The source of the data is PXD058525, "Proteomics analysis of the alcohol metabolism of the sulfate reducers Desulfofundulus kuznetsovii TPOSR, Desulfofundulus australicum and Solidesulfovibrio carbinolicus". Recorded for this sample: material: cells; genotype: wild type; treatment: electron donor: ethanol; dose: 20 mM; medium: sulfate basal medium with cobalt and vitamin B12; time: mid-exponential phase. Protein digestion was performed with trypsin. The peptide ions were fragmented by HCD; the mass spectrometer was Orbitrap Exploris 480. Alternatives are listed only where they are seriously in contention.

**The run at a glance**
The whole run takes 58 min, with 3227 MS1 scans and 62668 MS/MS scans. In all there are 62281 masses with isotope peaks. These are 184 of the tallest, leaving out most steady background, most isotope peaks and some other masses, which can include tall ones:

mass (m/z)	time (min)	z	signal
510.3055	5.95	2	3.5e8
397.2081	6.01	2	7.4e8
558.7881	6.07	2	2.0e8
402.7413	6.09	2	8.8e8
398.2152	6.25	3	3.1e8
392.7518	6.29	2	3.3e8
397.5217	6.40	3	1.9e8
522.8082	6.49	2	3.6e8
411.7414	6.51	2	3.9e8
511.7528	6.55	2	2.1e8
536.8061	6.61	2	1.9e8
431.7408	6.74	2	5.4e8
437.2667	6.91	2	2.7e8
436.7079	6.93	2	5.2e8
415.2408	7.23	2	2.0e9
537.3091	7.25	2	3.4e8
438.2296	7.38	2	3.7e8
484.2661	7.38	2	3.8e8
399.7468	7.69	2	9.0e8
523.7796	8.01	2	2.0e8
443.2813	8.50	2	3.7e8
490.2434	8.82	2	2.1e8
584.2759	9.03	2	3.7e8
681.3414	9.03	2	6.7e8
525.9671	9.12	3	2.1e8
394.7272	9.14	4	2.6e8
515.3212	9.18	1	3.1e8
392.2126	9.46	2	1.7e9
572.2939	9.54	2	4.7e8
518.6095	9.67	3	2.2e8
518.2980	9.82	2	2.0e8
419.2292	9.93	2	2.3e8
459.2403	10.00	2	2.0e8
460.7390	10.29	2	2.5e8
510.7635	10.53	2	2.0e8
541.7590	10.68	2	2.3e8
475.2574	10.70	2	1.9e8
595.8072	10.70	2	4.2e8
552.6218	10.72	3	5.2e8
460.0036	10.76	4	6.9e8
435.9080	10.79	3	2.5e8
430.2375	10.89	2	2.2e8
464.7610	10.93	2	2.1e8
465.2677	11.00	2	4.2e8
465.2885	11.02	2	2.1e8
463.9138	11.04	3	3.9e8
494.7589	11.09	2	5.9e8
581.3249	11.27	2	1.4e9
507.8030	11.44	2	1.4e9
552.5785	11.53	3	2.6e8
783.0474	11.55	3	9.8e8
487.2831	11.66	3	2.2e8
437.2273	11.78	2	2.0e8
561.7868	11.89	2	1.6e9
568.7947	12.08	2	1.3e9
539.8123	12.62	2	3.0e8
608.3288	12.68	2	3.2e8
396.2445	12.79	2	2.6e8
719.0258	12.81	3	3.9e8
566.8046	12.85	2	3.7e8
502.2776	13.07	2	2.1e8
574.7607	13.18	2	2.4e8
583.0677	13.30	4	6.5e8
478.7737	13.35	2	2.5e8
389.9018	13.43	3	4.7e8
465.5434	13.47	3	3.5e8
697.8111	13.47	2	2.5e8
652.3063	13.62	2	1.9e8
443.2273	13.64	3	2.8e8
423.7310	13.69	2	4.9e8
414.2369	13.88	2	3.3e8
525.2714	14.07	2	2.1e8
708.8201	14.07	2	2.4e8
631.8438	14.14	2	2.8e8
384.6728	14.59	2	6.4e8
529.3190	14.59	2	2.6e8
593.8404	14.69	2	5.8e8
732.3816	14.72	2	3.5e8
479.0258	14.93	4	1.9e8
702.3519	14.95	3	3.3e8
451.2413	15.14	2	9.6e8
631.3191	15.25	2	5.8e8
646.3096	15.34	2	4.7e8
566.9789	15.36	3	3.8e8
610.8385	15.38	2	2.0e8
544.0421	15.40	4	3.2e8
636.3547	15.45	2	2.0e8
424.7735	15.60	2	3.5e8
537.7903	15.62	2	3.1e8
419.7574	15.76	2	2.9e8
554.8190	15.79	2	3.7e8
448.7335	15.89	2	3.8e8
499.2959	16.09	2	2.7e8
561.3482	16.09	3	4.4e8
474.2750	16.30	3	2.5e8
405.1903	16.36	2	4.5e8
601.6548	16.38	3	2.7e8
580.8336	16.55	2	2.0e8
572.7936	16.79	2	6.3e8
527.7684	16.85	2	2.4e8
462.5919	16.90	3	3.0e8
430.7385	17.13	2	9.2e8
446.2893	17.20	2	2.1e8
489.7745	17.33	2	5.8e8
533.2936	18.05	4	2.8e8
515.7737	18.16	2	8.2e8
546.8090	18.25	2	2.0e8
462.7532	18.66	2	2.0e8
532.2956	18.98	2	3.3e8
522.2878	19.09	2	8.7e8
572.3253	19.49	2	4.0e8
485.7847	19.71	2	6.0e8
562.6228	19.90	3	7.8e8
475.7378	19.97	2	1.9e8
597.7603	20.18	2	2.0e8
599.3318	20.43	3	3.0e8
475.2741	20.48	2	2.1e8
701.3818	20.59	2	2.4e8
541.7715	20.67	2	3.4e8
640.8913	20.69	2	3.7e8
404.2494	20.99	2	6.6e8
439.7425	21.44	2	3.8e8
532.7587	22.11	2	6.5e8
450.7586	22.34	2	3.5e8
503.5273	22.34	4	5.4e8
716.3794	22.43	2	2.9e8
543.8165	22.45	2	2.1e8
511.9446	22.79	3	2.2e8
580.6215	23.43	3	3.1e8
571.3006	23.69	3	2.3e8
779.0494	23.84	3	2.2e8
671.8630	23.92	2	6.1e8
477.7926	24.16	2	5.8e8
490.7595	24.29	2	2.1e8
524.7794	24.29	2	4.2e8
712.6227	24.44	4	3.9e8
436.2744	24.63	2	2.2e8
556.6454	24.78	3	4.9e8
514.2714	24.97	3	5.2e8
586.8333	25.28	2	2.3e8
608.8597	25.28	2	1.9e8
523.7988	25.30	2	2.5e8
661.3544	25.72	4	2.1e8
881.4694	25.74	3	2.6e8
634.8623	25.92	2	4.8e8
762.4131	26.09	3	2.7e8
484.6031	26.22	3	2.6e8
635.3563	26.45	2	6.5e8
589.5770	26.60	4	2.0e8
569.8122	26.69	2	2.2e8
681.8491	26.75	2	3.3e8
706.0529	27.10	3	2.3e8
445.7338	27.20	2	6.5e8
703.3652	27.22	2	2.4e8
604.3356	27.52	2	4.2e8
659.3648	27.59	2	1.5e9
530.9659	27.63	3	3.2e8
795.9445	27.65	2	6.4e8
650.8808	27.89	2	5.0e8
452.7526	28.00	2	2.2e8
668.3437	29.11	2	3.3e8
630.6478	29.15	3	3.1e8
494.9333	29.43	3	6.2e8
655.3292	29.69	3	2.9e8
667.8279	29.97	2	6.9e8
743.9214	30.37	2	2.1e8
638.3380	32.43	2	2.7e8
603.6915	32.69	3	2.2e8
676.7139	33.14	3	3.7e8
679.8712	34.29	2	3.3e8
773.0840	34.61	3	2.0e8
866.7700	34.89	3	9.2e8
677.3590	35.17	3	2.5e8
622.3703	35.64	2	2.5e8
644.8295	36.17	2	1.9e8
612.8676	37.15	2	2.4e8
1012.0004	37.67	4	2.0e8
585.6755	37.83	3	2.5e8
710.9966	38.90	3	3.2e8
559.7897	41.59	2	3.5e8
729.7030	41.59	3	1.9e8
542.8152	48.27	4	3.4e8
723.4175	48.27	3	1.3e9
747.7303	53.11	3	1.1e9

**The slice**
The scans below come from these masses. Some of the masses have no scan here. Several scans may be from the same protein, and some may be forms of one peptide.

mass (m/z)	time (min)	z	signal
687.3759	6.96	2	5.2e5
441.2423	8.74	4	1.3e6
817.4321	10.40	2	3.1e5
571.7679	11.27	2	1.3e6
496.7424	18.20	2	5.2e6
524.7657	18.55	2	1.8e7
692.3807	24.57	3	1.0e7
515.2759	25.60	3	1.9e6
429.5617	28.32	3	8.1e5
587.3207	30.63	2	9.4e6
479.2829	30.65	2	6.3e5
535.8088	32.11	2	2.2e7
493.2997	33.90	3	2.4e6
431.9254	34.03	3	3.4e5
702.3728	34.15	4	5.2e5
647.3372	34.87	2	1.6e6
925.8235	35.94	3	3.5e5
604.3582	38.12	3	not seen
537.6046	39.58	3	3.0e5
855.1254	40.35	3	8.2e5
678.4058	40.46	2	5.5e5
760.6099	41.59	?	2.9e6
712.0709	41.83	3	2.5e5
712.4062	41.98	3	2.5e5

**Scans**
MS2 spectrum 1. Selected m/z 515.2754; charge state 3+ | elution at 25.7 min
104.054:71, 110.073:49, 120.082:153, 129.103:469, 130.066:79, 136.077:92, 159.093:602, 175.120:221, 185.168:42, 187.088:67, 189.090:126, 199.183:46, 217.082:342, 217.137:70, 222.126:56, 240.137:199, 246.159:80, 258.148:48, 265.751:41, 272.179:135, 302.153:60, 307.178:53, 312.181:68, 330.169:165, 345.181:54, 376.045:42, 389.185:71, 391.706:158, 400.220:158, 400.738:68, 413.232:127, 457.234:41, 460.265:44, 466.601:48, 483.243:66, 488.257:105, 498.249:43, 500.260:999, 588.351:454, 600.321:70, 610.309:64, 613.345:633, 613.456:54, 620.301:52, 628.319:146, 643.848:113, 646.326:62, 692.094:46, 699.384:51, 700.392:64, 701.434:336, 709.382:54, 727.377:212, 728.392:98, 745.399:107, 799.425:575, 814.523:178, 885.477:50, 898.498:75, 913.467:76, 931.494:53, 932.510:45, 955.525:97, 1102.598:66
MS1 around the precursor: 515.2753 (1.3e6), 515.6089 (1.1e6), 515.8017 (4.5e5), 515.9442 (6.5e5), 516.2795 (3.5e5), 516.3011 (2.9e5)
Ranking:
#1 EKSPFGVWISTHR [confident]
Source protein: Peptidase U32 (C3Y92_04625, A0A4P6HID1, Solidesulfovibrio carbinolicus)
Ion assignments: {"110.073": "imm. H", "120.082": "imm. F", "159.093": "imm. W", "175.120": "y1", "189.090": "internal ST", "240.137": "b2-H2O", "258.148": "b2", "302.153": "internal PFG", "307.178": "y5^2+", "312.181": "y2", "345.181": "b3", "389.185": "internal SPFG", "391.706": "y6-NH3^2+", "400.220": "y6^2+", "413.232": "y3", "457.234": "b8-H2O^2+", "483.243": "y4-NH3", "488.257": "internal WIST", "500.260": "y4", "600.321": "y10^2+", "613.345": "y5", "628.319": "b6-H2O", "643.848": "y11^2+", "646.326": "b6", "699.384": "y12-NH3^2+", "700.392": "internal PFGVWI", "727.377": "b7-H2O", "745.399": "b7", "799.425": "y6", "898.498": "y7", "913.467": "b8-H2O", "931.494": "b8", "955.525": "y8", "1102.598": "y9"}

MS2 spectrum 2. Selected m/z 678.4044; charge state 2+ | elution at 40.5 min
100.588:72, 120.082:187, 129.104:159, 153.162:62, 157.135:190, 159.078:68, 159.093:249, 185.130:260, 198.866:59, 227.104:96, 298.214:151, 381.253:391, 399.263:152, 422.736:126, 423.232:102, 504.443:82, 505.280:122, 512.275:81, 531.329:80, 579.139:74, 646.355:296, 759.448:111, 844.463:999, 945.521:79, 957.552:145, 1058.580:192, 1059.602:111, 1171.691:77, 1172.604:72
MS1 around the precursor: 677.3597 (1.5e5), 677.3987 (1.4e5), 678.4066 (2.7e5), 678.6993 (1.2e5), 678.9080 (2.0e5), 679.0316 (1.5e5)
Ranking:
#1 ALLTIPEITAWK [probable]
Source protein: Peptidase U32 (C3Y92_04625, A0A4P6HID1, Solidesulfovibrio carbinolicus)
Ion assignments: {"129.104": "y1-H2O", "157.135": "a2", "159.093": "imm. W", "185.130": "b2", "227.104": "internal PE", "298.214": "b3", "381.253": "b4-H2O", "399.263": "b4", "422.736": "y7^2+", "505.280": "y4", "512.275": "internal PEITA", "844.463": "y7", "957.552": "y8", "1171.691": "y10"}

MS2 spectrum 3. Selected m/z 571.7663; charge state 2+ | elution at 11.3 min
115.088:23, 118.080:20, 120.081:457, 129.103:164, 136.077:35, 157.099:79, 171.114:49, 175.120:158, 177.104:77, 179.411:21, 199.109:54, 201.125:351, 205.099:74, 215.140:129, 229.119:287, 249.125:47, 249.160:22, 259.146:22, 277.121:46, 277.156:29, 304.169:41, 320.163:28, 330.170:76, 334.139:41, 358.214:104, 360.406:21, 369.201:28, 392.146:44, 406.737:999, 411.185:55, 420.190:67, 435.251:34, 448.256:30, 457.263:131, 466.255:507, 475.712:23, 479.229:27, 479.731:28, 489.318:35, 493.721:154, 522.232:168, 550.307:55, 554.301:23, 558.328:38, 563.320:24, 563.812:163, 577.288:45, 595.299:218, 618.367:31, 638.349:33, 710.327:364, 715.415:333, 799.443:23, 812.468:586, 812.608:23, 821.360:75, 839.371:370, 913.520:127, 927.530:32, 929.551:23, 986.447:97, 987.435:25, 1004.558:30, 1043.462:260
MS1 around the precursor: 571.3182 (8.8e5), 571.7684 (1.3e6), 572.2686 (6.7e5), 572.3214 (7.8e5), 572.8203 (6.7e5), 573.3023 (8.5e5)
Ranking:
#1 VGFEDEPGHR [confident]
Source protein: Peptidase U32 (C3Y92_04625, A0A4P6HID1, Solidesulfovibrio carbinolicus)
Ion assignments: {"120.081": "imm. F", "129.103": "a2", "157.099": "b2", "175.120": "y1", "177.104": "internal GF-CO", "205.099": "internal GF", "249.125": "internal FE-CO", "277.121": "internal FE", "304.169": "b3", "369.201": "y3", "392.146": "internal FED", "411.185": "y7-H2O^2+", "420.190": "y7^2+", "466.255": "y4", "475.712": "b9-H2O^2+", "493.721": "y8^2+", "522.232": "y9^2+", "577.288": "y5-H2O", "595.299": "y5", "710.327": "y6", "821.360": "y7-H2O", "839.371": "y7", "986.447": "y8", "1043.462": "y9"}

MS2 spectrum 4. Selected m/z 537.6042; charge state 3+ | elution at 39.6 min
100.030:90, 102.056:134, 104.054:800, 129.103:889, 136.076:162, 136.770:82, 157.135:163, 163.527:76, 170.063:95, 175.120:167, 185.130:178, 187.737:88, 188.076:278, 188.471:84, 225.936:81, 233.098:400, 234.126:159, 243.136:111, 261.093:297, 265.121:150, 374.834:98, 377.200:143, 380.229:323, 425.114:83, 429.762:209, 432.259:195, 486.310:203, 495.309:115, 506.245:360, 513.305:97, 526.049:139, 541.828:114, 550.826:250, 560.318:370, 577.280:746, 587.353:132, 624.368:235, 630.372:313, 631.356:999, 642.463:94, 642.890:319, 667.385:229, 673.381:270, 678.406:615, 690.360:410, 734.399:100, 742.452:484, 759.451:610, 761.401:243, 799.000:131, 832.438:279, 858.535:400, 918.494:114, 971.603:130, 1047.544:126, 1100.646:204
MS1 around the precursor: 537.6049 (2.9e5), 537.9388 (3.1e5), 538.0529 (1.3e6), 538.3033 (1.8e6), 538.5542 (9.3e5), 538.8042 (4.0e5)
Ranking:
#1 NFSTSELAALAEMAR [confident]
Source protein: Peptidase U32 (C3Y92_04625, A0A4P6HID1, Solidesulfovibrio carbinolicus)
Ion assignments: {"102.056": "imm. E", "104.054": "imm. M", "175.120": "y1", "234.126": "a2", "377.200": "y3", "506.245": "y4", "577.280": "y5", "690.360": "y6", "761.401": "y7", "832.438": "y8"}
Probably co-isolated: MEEYLKAALEIVKAQASVR (4+), giving b2 261.093, y4 432.259, y5 560.318, y6 631.356, y7 759.451, y9 971.603, y10 1100.646

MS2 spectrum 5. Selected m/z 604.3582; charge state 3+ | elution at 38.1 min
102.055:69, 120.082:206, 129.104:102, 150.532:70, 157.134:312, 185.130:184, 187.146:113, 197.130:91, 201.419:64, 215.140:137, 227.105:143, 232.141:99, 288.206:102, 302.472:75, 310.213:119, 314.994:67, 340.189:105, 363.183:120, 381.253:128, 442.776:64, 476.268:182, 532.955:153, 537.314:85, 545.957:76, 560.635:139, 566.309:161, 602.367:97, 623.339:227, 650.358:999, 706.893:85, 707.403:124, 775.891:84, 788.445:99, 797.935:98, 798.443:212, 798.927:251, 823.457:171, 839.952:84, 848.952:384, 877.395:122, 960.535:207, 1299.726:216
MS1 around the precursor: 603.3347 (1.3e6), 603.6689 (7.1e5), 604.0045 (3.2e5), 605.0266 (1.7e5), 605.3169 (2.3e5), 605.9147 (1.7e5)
Compared with scan 2, this peptide measures about 455.26 Da heavier. Recurring here: scan 2's b2. Moved by the same mass, divided by the ion's charge: that scan's y4 to 960.535 (y8 here), y7 to 1299.726 (y11 here), y7^2+ to 650.358 (y11^2+ here).
Ranking:
#1 ALLTIPEITAWKIEGR [confident]
Source protein: Peptidase U32 (C3Y92_04625, A0A4P6HID1, Solidesulfovibrio carbinolicus)
Ion assignments: {"102.055": "imm. E", "157.134": "a2", "185.130": "b2", "232.141": "y2", "340.189": "internal IPE", "381.253": "b4-H2O", "537.314": "y9^2+", "602.367": "y5", "650.358": "y11^2+", "706.893": "y12^2+", "788.445": "y6", "960.535": "y8", "1299.726": "y11"}
Probably co-isolated: FIKDDEELSLFLMGR (3+), giving y3 363.183, y4 476.268, y5 623.339, y7 823.457, b7 877.395

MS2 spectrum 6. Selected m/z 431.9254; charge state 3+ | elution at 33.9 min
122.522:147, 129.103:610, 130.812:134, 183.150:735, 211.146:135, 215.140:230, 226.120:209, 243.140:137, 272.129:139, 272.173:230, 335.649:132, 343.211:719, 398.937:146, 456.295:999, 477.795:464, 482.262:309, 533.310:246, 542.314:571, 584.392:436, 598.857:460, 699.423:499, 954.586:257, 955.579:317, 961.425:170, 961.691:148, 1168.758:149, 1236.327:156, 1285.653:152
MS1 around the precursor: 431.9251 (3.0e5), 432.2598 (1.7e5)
Ranking:
#1 PLEAALDKIAPR [confident]
Source protein: Peptidase U32 (C3Y92_04625, A0A4P6HID1, Solidesulfovibrio carbinolicus)
Ion assignments: {"183.150": "a2", "211.146": "b2", "272.173": "y2", "343.211": "y3", "456.295": "y4", "477.795": "y9^2+", "482.262": "b5", "533.310": "y10-H2O^2+", "542.314": "y10^2+", "584.392": "y5", "598.857": "y11^2+", "699.423": "y6", "954.586": "y9"}

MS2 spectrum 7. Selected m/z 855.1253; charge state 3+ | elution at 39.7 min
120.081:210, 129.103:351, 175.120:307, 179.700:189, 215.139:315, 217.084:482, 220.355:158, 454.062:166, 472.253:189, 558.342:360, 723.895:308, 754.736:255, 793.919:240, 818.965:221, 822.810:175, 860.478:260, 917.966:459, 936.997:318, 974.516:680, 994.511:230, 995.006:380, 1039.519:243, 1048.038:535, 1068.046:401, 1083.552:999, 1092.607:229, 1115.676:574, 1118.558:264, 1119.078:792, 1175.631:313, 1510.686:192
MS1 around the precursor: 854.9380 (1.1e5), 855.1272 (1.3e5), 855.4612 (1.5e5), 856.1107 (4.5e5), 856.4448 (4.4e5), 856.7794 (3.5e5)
Ranking:
#1 LTLTFDASESRPESGIPVFLIDR [probable]
Source protein: Peptidase U32 (C3Y92_04625, A0A4P6HID1, Solidesulfovibrio carbinolicus)
Ion assignments: {"120.081": "imm. F", "175.120": "y1", "215.139": "b2", "936.997": "y17^2+", "994.511": "y18^2+", "995.006": "y18^2+ M+1", "1068.046": "y19^2+"}

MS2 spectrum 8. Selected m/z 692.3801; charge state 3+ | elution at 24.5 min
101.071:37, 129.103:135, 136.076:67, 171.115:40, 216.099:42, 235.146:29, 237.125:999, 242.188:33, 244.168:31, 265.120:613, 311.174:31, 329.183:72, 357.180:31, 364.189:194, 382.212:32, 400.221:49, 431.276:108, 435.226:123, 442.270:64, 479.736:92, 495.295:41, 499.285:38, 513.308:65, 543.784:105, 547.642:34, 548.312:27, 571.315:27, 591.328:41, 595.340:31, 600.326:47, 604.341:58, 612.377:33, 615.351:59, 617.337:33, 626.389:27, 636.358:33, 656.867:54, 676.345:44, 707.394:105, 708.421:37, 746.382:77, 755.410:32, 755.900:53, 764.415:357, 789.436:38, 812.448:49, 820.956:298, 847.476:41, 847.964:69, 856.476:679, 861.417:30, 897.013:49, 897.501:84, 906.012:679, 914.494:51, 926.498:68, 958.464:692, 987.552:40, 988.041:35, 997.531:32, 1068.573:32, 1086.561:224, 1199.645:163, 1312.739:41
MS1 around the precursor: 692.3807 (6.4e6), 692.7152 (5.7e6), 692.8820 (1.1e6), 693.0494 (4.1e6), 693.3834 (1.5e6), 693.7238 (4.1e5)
Ranking:
#1 TYVAINTLLKPDEADKAGR [confident]
Source protein: Peptidase U32 (C3Y92_04625, A0A4P6HID1, Solidesulfovibrio carbinolicus)
Ion assignments: {"136.076": "imm. Y", "171.115": "internal VA", "216.099": "internal NT", "237.125": "a2", "242.188": "internal LK", "265.120": "b2", "311.174": "internal INT-H2O", "329.183": "internal INT", "364.189": "b3", "400.221": "internal AINT", "431.276": "y4", "435.226": "b4", "442.270": "internal INTL", "479.736": "y9^2+", "543.784": "y10^2+", "548.312": "b5", "600.326": "y11^2+", "604.341": "y17^3+", "617.337": "y6", "656.867": "y12^2+", "707.394": "y13^2+", "746.382": "y7", "755.410": "y14-H2O^2+", "755.900": "y14-NH3^2+", "764.415": "y14^2+", "812.448": "y15-NH3^2+", "820.956": "y15^2+", "847.476": "y16-H2O^2+", "847.964": "y16-NH3^2+", "856.476": "y16^2+", "861.417": "y8", "897.013": "y17-H2O^2+", "897.501": "y17-NH3^2+", "906.012": "y17^2+", "958.464": "y9", "987.552": "y18^2+", "1086.561": "y10", "1199.645": "y11", "1312.739": "y12"}

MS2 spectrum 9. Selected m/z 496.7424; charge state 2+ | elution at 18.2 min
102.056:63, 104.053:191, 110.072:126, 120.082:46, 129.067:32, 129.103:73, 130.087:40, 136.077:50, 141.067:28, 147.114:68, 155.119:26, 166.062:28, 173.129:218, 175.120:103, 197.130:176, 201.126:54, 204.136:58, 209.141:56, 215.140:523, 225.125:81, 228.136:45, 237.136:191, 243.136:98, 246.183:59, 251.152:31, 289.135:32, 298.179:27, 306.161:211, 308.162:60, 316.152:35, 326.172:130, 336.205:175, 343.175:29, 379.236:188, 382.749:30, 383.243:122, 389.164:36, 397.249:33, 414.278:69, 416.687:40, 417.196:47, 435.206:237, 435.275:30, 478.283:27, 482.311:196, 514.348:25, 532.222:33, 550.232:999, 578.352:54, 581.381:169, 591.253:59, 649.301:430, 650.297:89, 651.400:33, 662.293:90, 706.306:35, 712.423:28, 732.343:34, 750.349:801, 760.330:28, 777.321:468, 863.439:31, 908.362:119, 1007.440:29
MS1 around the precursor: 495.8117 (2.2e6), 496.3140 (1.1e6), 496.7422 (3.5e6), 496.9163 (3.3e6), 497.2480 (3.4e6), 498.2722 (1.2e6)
Ranking:
#1 ELTVDEMR [confident]
Source protein: Peptidase U32 (C3Y92_04625, A0A4P6HID1, Solidesulfovibrio carbinolicus)
Ion assignments: {"102.056": "a1", "104.053": "imm. M", "173.129": "internal TV-CO", "175.120": "y1", "201.126": "internal TV", "215.140": "a2", "225.125": "b2-H2O", "243.136": "b2", "289.135": "y2-NH3", "306.161": "y2", "316.152": "y5-H2O^2+", "326.172": "b3-H2O", "417.196": "y3-H2O", "435.206": "y3", "532.222": "y4-H2O", "550.232": "y4", "649.301": "y5", "732.343": "y6-H2O", "750.349": "y6", "863.439": "y7"}
Probably co-isolated: ADRFGDDMVVHVK (3+), giving y1 147.114, y2 246.183, b3 343.175, y3 383.243, y4 482.311, y5 581.381, b6 662.293, y6 712.423, b7 777.321, b8 908.362

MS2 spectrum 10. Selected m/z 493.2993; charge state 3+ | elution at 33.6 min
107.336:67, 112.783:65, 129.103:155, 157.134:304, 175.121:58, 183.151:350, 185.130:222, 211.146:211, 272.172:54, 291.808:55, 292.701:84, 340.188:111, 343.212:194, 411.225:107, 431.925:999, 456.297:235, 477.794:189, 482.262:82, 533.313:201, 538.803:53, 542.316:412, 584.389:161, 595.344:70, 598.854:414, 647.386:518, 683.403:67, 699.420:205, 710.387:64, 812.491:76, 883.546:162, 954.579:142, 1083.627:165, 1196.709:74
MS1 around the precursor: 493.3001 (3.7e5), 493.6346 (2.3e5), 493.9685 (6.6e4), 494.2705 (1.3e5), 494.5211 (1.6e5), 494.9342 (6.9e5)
Compared with scan 6, the neutral mass is about 184.12 Da heavier. Recurring here: scan 6's y3, y4, y5, y6, y9, y9^2+, y10^2+ and y11^2+.
Ranking:
#1 IAPLEAALDKIAPR [confident]
Source protein: Peptidase U32 (C3Y92_04625, A0A4P6HID1, Solidesulfovibrio carbinolicus)
Ion assignments: {"157.134": "a2", "175.121": "y1", "183.151": "internal PL-CO", "185.130": "b2", "211.146": "internal PL", "272.172": "y2", "292.701": "y5^2+", "340.188": "internal PLE", "343.212": "y3", "411.225": "internal APLE", "431.925": "y12^3+", "456.297": "y4", "477.794": "y9^2+", "482.262": "internal PLEAA", "533.313": "y10-H2O^2+", "542.316": "y10^2+", "584.389": "y5", "595.344": "b6", "598.854": "y11^2+", "647.386": "y12^2+", "699.420": "y6", "883.546": "y8", "954.579": "y9", "1083.627": "y10", "1196.709": "y11"}

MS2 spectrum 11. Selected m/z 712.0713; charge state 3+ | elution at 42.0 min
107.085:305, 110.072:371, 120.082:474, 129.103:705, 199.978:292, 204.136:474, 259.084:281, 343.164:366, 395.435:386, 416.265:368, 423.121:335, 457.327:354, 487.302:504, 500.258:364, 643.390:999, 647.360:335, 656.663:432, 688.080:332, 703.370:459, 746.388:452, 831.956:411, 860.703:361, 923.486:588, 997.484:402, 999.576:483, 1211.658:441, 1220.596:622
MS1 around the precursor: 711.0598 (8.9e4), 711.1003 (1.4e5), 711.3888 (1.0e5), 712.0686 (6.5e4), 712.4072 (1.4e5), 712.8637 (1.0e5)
Ranking:
#1 LAADVGPDALIVQDLGVAAVAR [possible]
Source protein: Peptidase U32 (C3Y92_04625, A0A4P6HID1, Solidesulfovibrio carbinolicus), if the peptide is right
Ion assignments: {"343.164": "internal VQD", "416.265": "y4", "487.302": "y5", "643.390": "y7", "923.486": "b10", "999.576": "y10"}

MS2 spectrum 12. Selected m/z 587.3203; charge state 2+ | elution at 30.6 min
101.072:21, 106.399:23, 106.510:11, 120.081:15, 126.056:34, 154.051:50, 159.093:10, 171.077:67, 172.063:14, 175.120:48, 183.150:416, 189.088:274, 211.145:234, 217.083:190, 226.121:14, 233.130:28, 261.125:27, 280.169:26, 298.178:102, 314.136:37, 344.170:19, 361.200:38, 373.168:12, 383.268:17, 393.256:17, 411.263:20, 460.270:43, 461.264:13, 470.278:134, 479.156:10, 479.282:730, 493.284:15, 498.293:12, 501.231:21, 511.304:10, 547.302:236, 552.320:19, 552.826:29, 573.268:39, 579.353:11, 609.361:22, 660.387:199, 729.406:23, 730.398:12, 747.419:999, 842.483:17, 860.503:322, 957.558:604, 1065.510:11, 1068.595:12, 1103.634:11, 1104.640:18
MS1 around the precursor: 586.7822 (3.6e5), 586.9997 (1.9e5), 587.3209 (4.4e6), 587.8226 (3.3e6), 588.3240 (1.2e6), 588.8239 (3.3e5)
Ranking:
#1 SEPLSLSVWR [confident]
Source protein: Peptidase U32 (C3Y92_04625, A0A4P6HID1, Solidesulfovibrio carbinolicus)
Ion assignments: {"159.093": "imm. W", "175.120": "y1", "183.150": "internal PL-CO", "189.088": "a2", "211.145": "internal PL", "217.083": "b2", "280.169": "internal PLS-H2O", "298.178": "internal PLS", "314.136": "b3", "344.170": "y2-NH3", "361.200": "y2", "411.263": "internal PLSL", "460.270": "y3", "470.278": "y8-H2O^2+", "479.282": "y8^2+", "498.293": "internal PLSLS", "547.302": "y4", "660.387": "y5", "729.406": "y6-H2O", "730.398": "y6-NH3", "747.419": "y6", "860.503": "y7", "957.558": "y8", "1068.595": "y9-H2O"}

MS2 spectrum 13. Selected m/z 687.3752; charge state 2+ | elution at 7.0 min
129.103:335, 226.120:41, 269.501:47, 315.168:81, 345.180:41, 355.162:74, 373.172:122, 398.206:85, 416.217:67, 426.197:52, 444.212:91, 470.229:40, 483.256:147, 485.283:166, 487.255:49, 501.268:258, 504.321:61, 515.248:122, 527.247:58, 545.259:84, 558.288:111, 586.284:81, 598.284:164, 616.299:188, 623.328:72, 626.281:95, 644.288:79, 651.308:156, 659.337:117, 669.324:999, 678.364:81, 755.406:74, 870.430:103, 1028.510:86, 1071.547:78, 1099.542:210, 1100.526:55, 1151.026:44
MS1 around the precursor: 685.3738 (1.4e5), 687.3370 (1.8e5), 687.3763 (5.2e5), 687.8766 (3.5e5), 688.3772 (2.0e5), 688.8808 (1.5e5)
Ranking:
#1 LLRDAADDASAKK [probable]
Source protein: Peptidase U32 (C3Y92_04625, A0A4P6HID1, Solidesulfovibrio carbinolicus)
Ion assignments: {"129.103": "y1-H2O", "504.321": "y5", "678.364": "precursor-H2O^2+", "755.406": "b7", "870.430": "b8", "1028.510": "b10", "1071.547": "a11", "1099.542": "b11"}

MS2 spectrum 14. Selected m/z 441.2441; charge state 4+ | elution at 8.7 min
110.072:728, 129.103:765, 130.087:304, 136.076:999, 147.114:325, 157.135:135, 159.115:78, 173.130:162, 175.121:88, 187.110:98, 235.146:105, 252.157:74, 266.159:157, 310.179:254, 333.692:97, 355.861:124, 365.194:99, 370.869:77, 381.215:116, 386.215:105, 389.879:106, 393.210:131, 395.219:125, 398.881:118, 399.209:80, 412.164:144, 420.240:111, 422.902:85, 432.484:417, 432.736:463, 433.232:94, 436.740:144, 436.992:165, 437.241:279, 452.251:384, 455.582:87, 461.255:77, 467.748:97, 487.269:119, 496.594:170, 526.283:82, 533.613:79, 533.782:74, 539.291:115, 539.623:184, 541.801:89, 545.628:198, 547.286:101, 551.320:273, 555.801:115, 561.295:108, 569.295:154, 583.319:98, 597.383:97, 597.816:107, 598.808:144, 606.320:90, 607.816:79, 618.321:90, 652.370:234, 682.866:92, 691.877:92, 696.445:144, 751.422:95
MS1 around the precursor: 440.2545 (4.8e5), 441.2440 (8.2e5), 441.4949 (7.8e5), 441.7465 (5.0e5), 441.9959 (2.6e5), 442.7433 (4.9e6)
Ranking:
#1 KKGPHYVYHTVAAYK [confident]
Source protein: Peptidase U32 (C3Y92_04625, A0A4P6HID1, Solidesulfovibrio carbinolicus)
Ion assignments: {"110.072": "imm. H", "129.103": "b2^2+", "130.087": "y1-NH3", "136.076": "imm. Y", "147.114": "y1", "266.159": "b5-NH3^2+", "310.179": "y2", "370.869": "b9^3+", "381.215": "y3", "386.215": "y7-H2O^2+", "395.219": "y7^2+", "420.240": "internal KGPH", "436.740": "precursor-H2O^4+", "436.992": "precursor-NH3^4+", "437.241": "precursor-NH3^4+ M+1", "452.251": "y4", "461.255": "b12^3+", "467.748": "y8-H2O^2+", "487.269": "b8^2+", "526.283": "y9^2+", "539.291": "b14^3+", "539.623": "b14^3+ M+1", "547.286": "b9-NH3^2+", "551.320": "y5", "555.801": "b9^2+", "597.816": "b10-NH3^2+", "598.808": "y10-H2O^2+", "606.320": "b10^2+", "607.816": "y10^2+", "652.370": "y6", "682.866": "b12-NH3^2+"}

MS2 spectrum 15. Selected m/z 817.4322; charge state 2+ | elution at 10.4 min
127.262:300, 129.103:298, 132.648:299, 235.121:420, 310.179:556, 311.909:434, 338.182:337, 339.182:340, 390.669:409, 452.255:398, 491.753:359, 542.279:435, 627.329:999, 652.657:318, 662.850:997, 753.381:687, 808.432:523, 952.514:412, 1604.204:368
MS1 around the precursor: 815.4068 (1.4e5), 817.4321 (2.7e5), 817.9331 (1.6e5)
Against scan 14, the neutral mass is about 128.10 Da lighter. Shared peaks include scan 14's y2 and y4. Shifted by that mass, divided by the ion's charge: scan 14's b9^2+ to 491.753 (b8^2+ here), b10^2+ to 542.279 (b9^2+ here).
Ranking:
#1 KGPHYVYHTVAAYK [probable]
Source protein: Peptidase U32 (C3Y92_04625, A0A4P6HID1, Solidesulfovibrio carbinolicus)
Ion assignments: {"129.103": "y1-H2O", "235.121": "internal PH", "310.179": "y2", "338.182": "internal HTV", "452.255": "y4", "491.753": "b8^2+", "542.279": "b9^2+", "627.329": "b11^2+", "662.850": "b12^2+", "753.381": "y13^2+", "808.432": "precursor-H2O^2+"}

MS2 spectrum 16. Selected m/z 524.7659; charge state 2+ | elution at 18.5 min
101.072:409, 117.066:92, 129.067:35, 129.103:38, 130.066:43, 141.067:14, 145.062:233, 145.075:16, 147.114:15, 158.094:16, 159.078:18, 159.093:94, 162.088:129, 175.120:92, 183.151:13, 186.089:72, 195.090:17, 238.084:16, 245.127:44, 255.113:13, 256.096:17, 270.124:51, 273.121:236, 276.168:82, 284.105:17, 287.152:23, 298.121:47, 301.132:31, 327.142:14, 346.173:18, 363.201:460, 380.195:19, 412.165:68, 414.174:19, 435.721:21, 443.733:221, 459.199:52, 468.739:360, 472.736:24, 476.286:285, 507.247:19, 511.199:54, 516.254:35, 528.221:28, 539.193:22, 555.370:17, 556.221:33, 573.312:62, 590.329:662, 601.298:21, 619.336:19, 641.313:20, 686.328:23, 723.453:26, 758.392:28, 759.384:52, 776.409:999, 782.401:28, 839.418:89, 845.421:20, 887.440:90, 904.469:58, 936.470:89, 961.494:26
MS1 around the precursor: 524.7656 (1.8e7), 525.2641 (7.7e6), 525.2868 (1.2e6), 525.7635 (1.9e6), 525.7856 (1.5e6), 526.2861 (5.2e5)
Ranking:
#1 SGQWNLSTR [confident]
Source protein: Peptidase U32 (C3Y92_04625, A0A4P6HID1, Solidesulfovibrio carbinolicus)
Ion assignments: {"101.072": "imm. Q", "117.066": "a2", "145.062": "b2", "158.094": "y1-NH3", "159.093": "imm. W", "175.120": "y1", "186.089": "internal GQ", "245.127": "a3", "255.113": "b3-H2O", "256.096": "b3-NH3", "273.121": "b3", "276.168": "y2", "287.152": "y5-NH3^2+", "301.132": "internal WN", "346.173": "y3-NH3", "363.201": "y3", "380.195": "y6-NH3^2+", "443.733": "y7-H2O^2+", "459.199": "b4", "472.736": "y8-NH3^2+", "476.286": "y4", "516.254": "precursor-NH3^2+", "556.221": "b5-NH3", "590.329": "y5", "686.328": "b6", "758.392": "y6-H2O", "759.384": "y6-NH3", "776.409": "y6", "887.440": "y7-NH3", "904.469": "y7", "961.494": "y8"}
Probably co-isolated: IPGYLETEK (2+), giving y1 147.114, y5 619.336, y6 782.401, y7 839.418, y8 936.470

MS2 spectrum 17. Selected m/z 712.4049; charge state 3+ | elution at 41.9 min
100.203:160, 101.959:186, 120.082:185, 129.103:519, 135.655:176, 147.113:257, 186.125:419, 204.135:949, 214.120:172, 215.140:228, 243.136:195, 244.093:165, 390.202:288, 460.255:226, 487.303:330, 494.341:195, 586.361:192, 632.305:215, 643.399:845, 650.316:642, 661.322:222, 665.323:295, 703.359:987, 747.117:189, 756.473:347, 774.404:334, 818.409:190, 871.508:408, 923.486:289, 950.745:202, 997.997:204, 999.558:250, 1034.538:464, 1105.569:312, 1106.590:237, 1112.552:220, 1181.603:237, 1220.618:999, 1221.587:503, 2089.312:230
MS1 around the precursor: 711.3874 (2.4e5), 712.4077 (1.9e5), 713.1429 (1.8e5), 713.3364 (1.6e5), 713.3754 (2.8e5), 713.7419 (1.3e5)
Ranking:
#1 LAADVGPDALIVQDLGVAAVAR picked at isotope +1 [probable]
Source protein: Peptidase U32 (C3Y92_04625, A0A4P6HID1, Solidesulfovibrio carbinolicus)
Ion assignments: {"487.303": "y5", "586.361": "y6", "643.399": "y7", "756.473": "y8", "871.508": "y9", "923.486": "b10", "999.558": "y10"}

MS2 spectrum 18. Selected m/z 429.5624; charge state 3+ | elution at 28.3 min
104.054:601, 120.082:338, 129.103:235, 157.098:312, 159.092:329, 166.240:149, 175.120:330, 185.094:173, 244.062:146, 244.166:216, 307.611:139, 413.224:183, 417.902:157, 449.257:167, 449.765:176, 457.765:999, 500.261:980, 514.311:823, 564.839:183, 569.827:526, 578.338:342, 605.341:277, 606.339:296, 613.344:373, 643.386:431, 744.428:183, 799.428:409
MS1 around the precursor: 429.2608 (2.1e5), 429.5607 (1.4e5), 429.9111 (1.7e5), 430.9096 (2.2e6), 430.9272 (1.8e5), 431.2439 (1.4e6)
Against scan 1, the neutral mass is about 257.14 Da lighter. Shared peaks include scan 1's y1, y3, y4, y5 and y6.
Ranking:
#1 SPFGVWISTHR [confident]
Source protein: Peptidase U32 (C3Y92_04625, A0A4P6HID1, Solidesulfovibrio carbinolicus)
Ion assignments: {"120.082": "imm. F", "157.098": "a2", "159.092": "imm. W", "175.120": "y1", "185.094": "b2", "413.224": "y3", "500.261": "y4", "613.344": "y5", "799.428": "y6"}

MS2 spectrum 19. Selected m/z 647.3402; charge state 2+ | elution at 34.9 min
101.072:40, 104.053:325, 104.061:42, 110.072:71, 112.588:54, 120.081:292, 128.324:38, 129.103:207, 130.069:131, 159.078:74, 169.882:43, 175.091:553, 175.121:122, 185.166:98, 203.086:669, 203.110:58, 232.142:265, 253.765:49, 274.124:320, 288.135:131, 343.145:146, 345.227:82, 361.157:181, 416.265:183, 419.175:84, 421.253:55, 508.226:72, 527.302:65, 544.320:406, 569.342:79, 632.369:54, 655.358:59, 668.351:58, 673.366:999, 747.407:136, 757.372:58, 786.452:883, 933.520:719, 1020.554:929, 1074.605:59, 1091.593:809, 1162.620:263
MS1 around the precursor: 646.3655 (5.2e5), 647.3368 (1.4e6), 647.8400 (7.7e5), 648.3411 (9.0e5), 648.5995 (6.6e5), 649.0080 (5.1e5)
Ranking:
#1 MAASFLEQALGR [confident]
Source protein: Peptidase U32 (C3Y92_04625, A0A4P6HID1, Solidesulfovibrio carbinolicus)
Ion assignments: {"101.072": "imm. Q", "104.053": "imm. M", "120.081": "imm. F", "159.078": "internal AS", "175.091": "a2", "175.121": "y1", "203.086": "b2", "232.142": "y2", "274.124": "b3", "343.145": "b4-H2O", "345.227": "y3", "361.157": "b4", "416.265": "y4", "508.226": "b5", "527.302": "y5-NH3", "544.320": "y5", "655.358": "y6-H2O", "673.366": "y6", "786.452": "y7", "933.520": "y8", "1020.554": "y9", "1091.593": "y10", "1162.620": "y11"}

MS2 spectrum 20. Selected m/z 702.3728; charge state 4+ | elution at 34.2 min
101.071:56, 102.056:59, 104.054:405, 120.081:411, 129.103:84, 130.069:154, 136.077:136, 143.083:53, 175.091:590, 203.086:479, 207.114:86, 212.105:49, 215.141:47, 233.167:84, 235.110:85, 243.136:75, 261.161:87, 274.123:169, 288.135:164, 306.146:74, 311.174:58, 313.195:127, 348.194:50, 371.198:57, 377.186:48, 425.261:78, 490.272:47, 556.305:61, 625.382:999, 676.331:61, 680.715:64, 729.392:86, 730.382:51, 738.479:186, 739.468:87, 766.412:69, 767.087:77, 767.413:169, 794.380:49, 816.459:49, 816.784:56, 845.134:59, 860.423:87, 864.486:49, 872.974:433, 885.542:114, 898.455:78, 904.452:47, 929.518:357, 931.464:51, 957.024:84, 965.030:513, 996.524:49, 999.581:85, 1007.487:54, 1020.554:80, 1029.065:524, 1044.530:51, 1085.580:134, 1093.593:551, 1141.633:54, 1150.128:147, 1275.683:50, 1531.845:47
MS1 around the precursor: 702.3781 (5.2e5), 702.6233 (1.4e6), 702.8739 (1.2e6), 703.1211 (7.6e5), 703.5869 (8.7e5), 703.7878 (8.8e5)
Ranking:
#1 MAASFLEQALGRPGTNYNFLPQRPK [confident]
Source protein: Peptidase U32 (C3Y92_04625, A0A4P6HID1, Solidesulfovibrio carbinolicus)
Ion assignments: {"101.071": "imm. Q", "102.056": "imm. E", "104.054": "imm. M", "120.081": "imm. F", "129.103": "y1-H2O", "136.077": "imm. Y", "143.083": "internal AA", "175.091": "a2", "203.086": "b2", "207.114": "internal SF-CO", "215.141": "internal LE-CO", "233.167": "internal FL-CO", "235.110": "internal SF", "243.136": "internal LE", "261.161": "internal FL", "274.123": "b3", "288.135": "internal ASF-H2O", "306.146": "internal ASF", "313.195": "y5^2+", "348.194": "internal SFL", "371.198": "internal LEQ", "377.186": "internal AASF", "625.382": "y5", "729.392": "y19^3+", "766.412": "y13^2+", "767.087": "y20^3+", "872.974": "y15^2+", "885.542": "y7", "904.452": "b17^2+", "929.518": "y16^2+", "965.030": "y17^2+", "999.581": "y8", "1020.554": "y18-NH3^2+", "1029.065": "y18^2+", "1044.530": "b10-H2O", "1093.593": "y19^2+", "1150.128": "y20^2+"}

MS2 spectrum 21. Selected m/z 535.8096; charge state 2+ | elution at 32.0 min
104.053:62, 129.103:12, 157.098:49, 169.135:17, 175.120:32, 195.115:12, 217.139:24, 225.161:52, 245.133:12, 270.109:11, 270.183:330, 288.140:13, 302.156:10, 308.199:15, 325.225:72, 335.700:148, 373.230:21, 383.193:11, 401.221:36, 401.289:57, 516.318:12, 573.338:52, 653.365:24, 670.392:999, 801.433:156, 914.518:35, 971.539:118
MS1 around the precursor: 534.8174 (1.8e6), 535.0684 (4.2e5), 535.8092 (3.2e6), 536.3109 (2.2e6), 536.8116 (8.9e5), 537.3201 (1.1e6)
Ranking:
#1 VGLMPGDLLR [confident]
Source protein: Peptidase U32 (C3Y92_04625, A0A4P6HID1, Solidesulfovibrio carbinolicus)
Ion assignments: {"104.053": "imm. M", "129.103": "a2", "157.098": "b2", "175.120": "y1", "217.139": "internal LM-CO", "245.133": "internal LM", "270.109": "internal PGD", "270.183": "b3", "302.156": "internal GLM", "335.700": "y6^2+", "373.230": "a4", "383.193": "internal PGDL", "401.221": "b4", "401.289": "y3", "516.318": "y4", "573.338": "y5", "653.365": "y6-NH3", "670.392": "y6", "801.433": "y7", "914.518": "y8", "971.539": "y9"}

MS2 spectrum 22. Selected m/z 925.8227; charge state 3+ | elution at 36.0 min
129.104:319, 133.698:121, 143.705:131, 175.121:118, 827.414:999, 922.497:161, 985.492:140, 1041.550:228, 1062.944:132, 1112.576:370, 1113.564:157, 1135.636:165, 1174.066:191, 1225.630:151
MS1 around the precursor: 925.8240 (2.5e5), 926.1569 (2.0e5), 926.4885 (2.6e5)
Ranking:
#1 GELHLSTLANVSSPSGLATLPAYSFSR [possible]
Source protein: Peptidase U32 (C3Y92_04625, A0A4P6HID1, Solidesulfovibrio carbinolicus), if the peptide is right
Ion assignments: {"175.121": "y1", "827.414": "y7", "922.497": "b9", "1041.550": "y9", "1112.576": "y10", "1113.564": "y22^2+", "1135.636": "b11"}

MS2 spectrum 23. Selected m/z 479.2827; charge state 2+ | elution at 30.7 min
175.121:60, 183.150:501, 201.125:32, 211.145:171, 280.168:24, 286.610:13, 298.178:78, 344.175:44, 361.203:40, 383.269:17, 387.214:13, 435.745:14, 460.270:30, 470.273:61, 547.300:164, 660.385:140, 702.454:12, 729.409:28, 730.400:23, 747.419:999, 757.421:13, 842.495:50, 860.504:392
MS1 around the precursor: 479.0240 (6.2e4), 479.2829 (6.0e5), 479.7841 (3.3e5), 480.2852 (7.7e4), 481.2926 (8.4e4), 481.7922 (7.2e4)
Relative to scan 12, the neutral mass is about 216.08 Da lighter. The two peak together, so the shorter may have broken off the longer in the ion source. The peaks in common include scan 12's y1, y2, y3, y4, y5, y6 and y7.
Ranking:
#1 PLSLSVWR [confident]
Source protein: Peptidase U32 (C3Y92_04625, A0A4P6HID1, Solidesulfovibrio carbinolicus)
Ion assignments: {"175.121": "y1", "183.150": "a2", "201.125": "internal LS", "211.145": "b2", "280.168": "b3-H2O", "298.178": "b3", "344.175": "y2-NH3", "361.203": "y2", "460.270": "y3", "470.273": "precursor-H2O^2+", "547.300": "y4", "660.385": "y5", "729.409": "y6-H2O", "747.419": "y6", "842.495": "y7-H2O", "860.504": "y7"}

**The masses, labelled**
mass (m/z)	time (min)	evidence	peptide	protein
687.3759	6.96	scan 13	LLRDAADDASAKK	Peptidase U32 (A0A4P6HID1)
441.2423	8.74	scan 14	KKGPHYVYHTVAAYK	Peptidase U32 (A0A4P6HID1)
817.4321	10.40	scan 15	KGPHYVYHTVAAYK	Peptidase U32 (A0A4P6HID1)
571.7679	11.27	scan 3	VGFEDEPGHR	Peptidase U32 (A0A4P6HID1)
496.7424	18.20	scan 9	ELTVDEMR	Peptidase U32 (A0A4P6HID1)
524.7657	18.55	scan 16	SGQWNLSTR	Peptidase U32 (A0A4P6HID1)
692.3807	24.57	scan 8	TYVAINTLLKPDEADKAGR	Peptidase U32 (A0A4P6HID1)
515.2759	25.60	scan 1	EKSPFGVWISTHR	Peptidase U32 (A0A4P6HID1)
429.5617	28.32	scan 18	SPFGVWISTHR	Peptidase U32 (A0A4P6HID1)
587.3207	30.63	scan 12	SEPLSLSVWR	Peptidase U32 (A0A4P6HID1)
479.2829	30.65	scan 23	PLSLSVWR	Peptidase U32 (A0A4P6HID1)
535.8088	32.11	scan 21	VGLMPGDLLR	Peptidase U32 (A0A4P6HID1)
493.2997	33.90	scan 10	IAPLEAALDKIAPR	Peptidase U32 (A0A4P6HID1)
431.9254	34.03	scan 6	PLEAALDKIAPR	Peptidase U32 (A0A4P6HID1)
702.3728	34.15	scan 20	MAASFLEQALGRPGTNYNFLPQRPK	Peptidase U32 (A0A4P6HID1)
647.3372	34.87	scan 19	MAASFLEQALGR	Peptidase U32 (A0A4P6HID1)
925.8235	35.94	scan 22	GELHLSTLANVSSPSGLATLPAYSFSR (uncertain)	Peptidase U32 (A0A4P6HID1), if the peptide is right
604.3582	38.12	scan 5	ALLTIPEITAWKIEGR	Peptidase U32 (A0A4P6HID1)
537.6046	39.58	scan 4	NFSTSELAALAEMAR	Peptidase U32 (A0A4P6HID1)
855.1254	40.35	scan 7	LTLTFDASESRPESGIPVFLIDR	Peptidase U32 (A0A4P6HID1)
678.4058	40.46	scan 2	ALLTIPEITAWK	Peptidase U32 (A0A4P6HID1)
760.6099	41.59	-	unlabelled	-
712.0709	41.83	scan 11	LAADVGPDALIVQDLGVAAVAR (uncertain)	Peptidase U32 (A0A4P6HID1), if the peptide is right
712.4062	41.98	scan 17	LAADVGPDALIVQDLGVAAVAR picked at isotope +1	Peptidase U32 (A0A4P6HID1)

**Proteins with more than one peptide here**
- Scans 1, 2, 3, 4, 5, 6, 7, 8, 9, 10, 12, 13, 14, 15, 16, 17, 18, 19, 20, 21 and 23: 21 peptides of Peptidase U32 (C3Y92_04625, A0A4P6HID1, Solidesulfovibrio carbinolicus). These scans cover residues 45-59, 65-83, 88-109, 147-154, 229-297, 321-349, 363-385, 394-407, 427-436 and 443-455 of its 660 residues. Scans 11 and 22 may belong here too.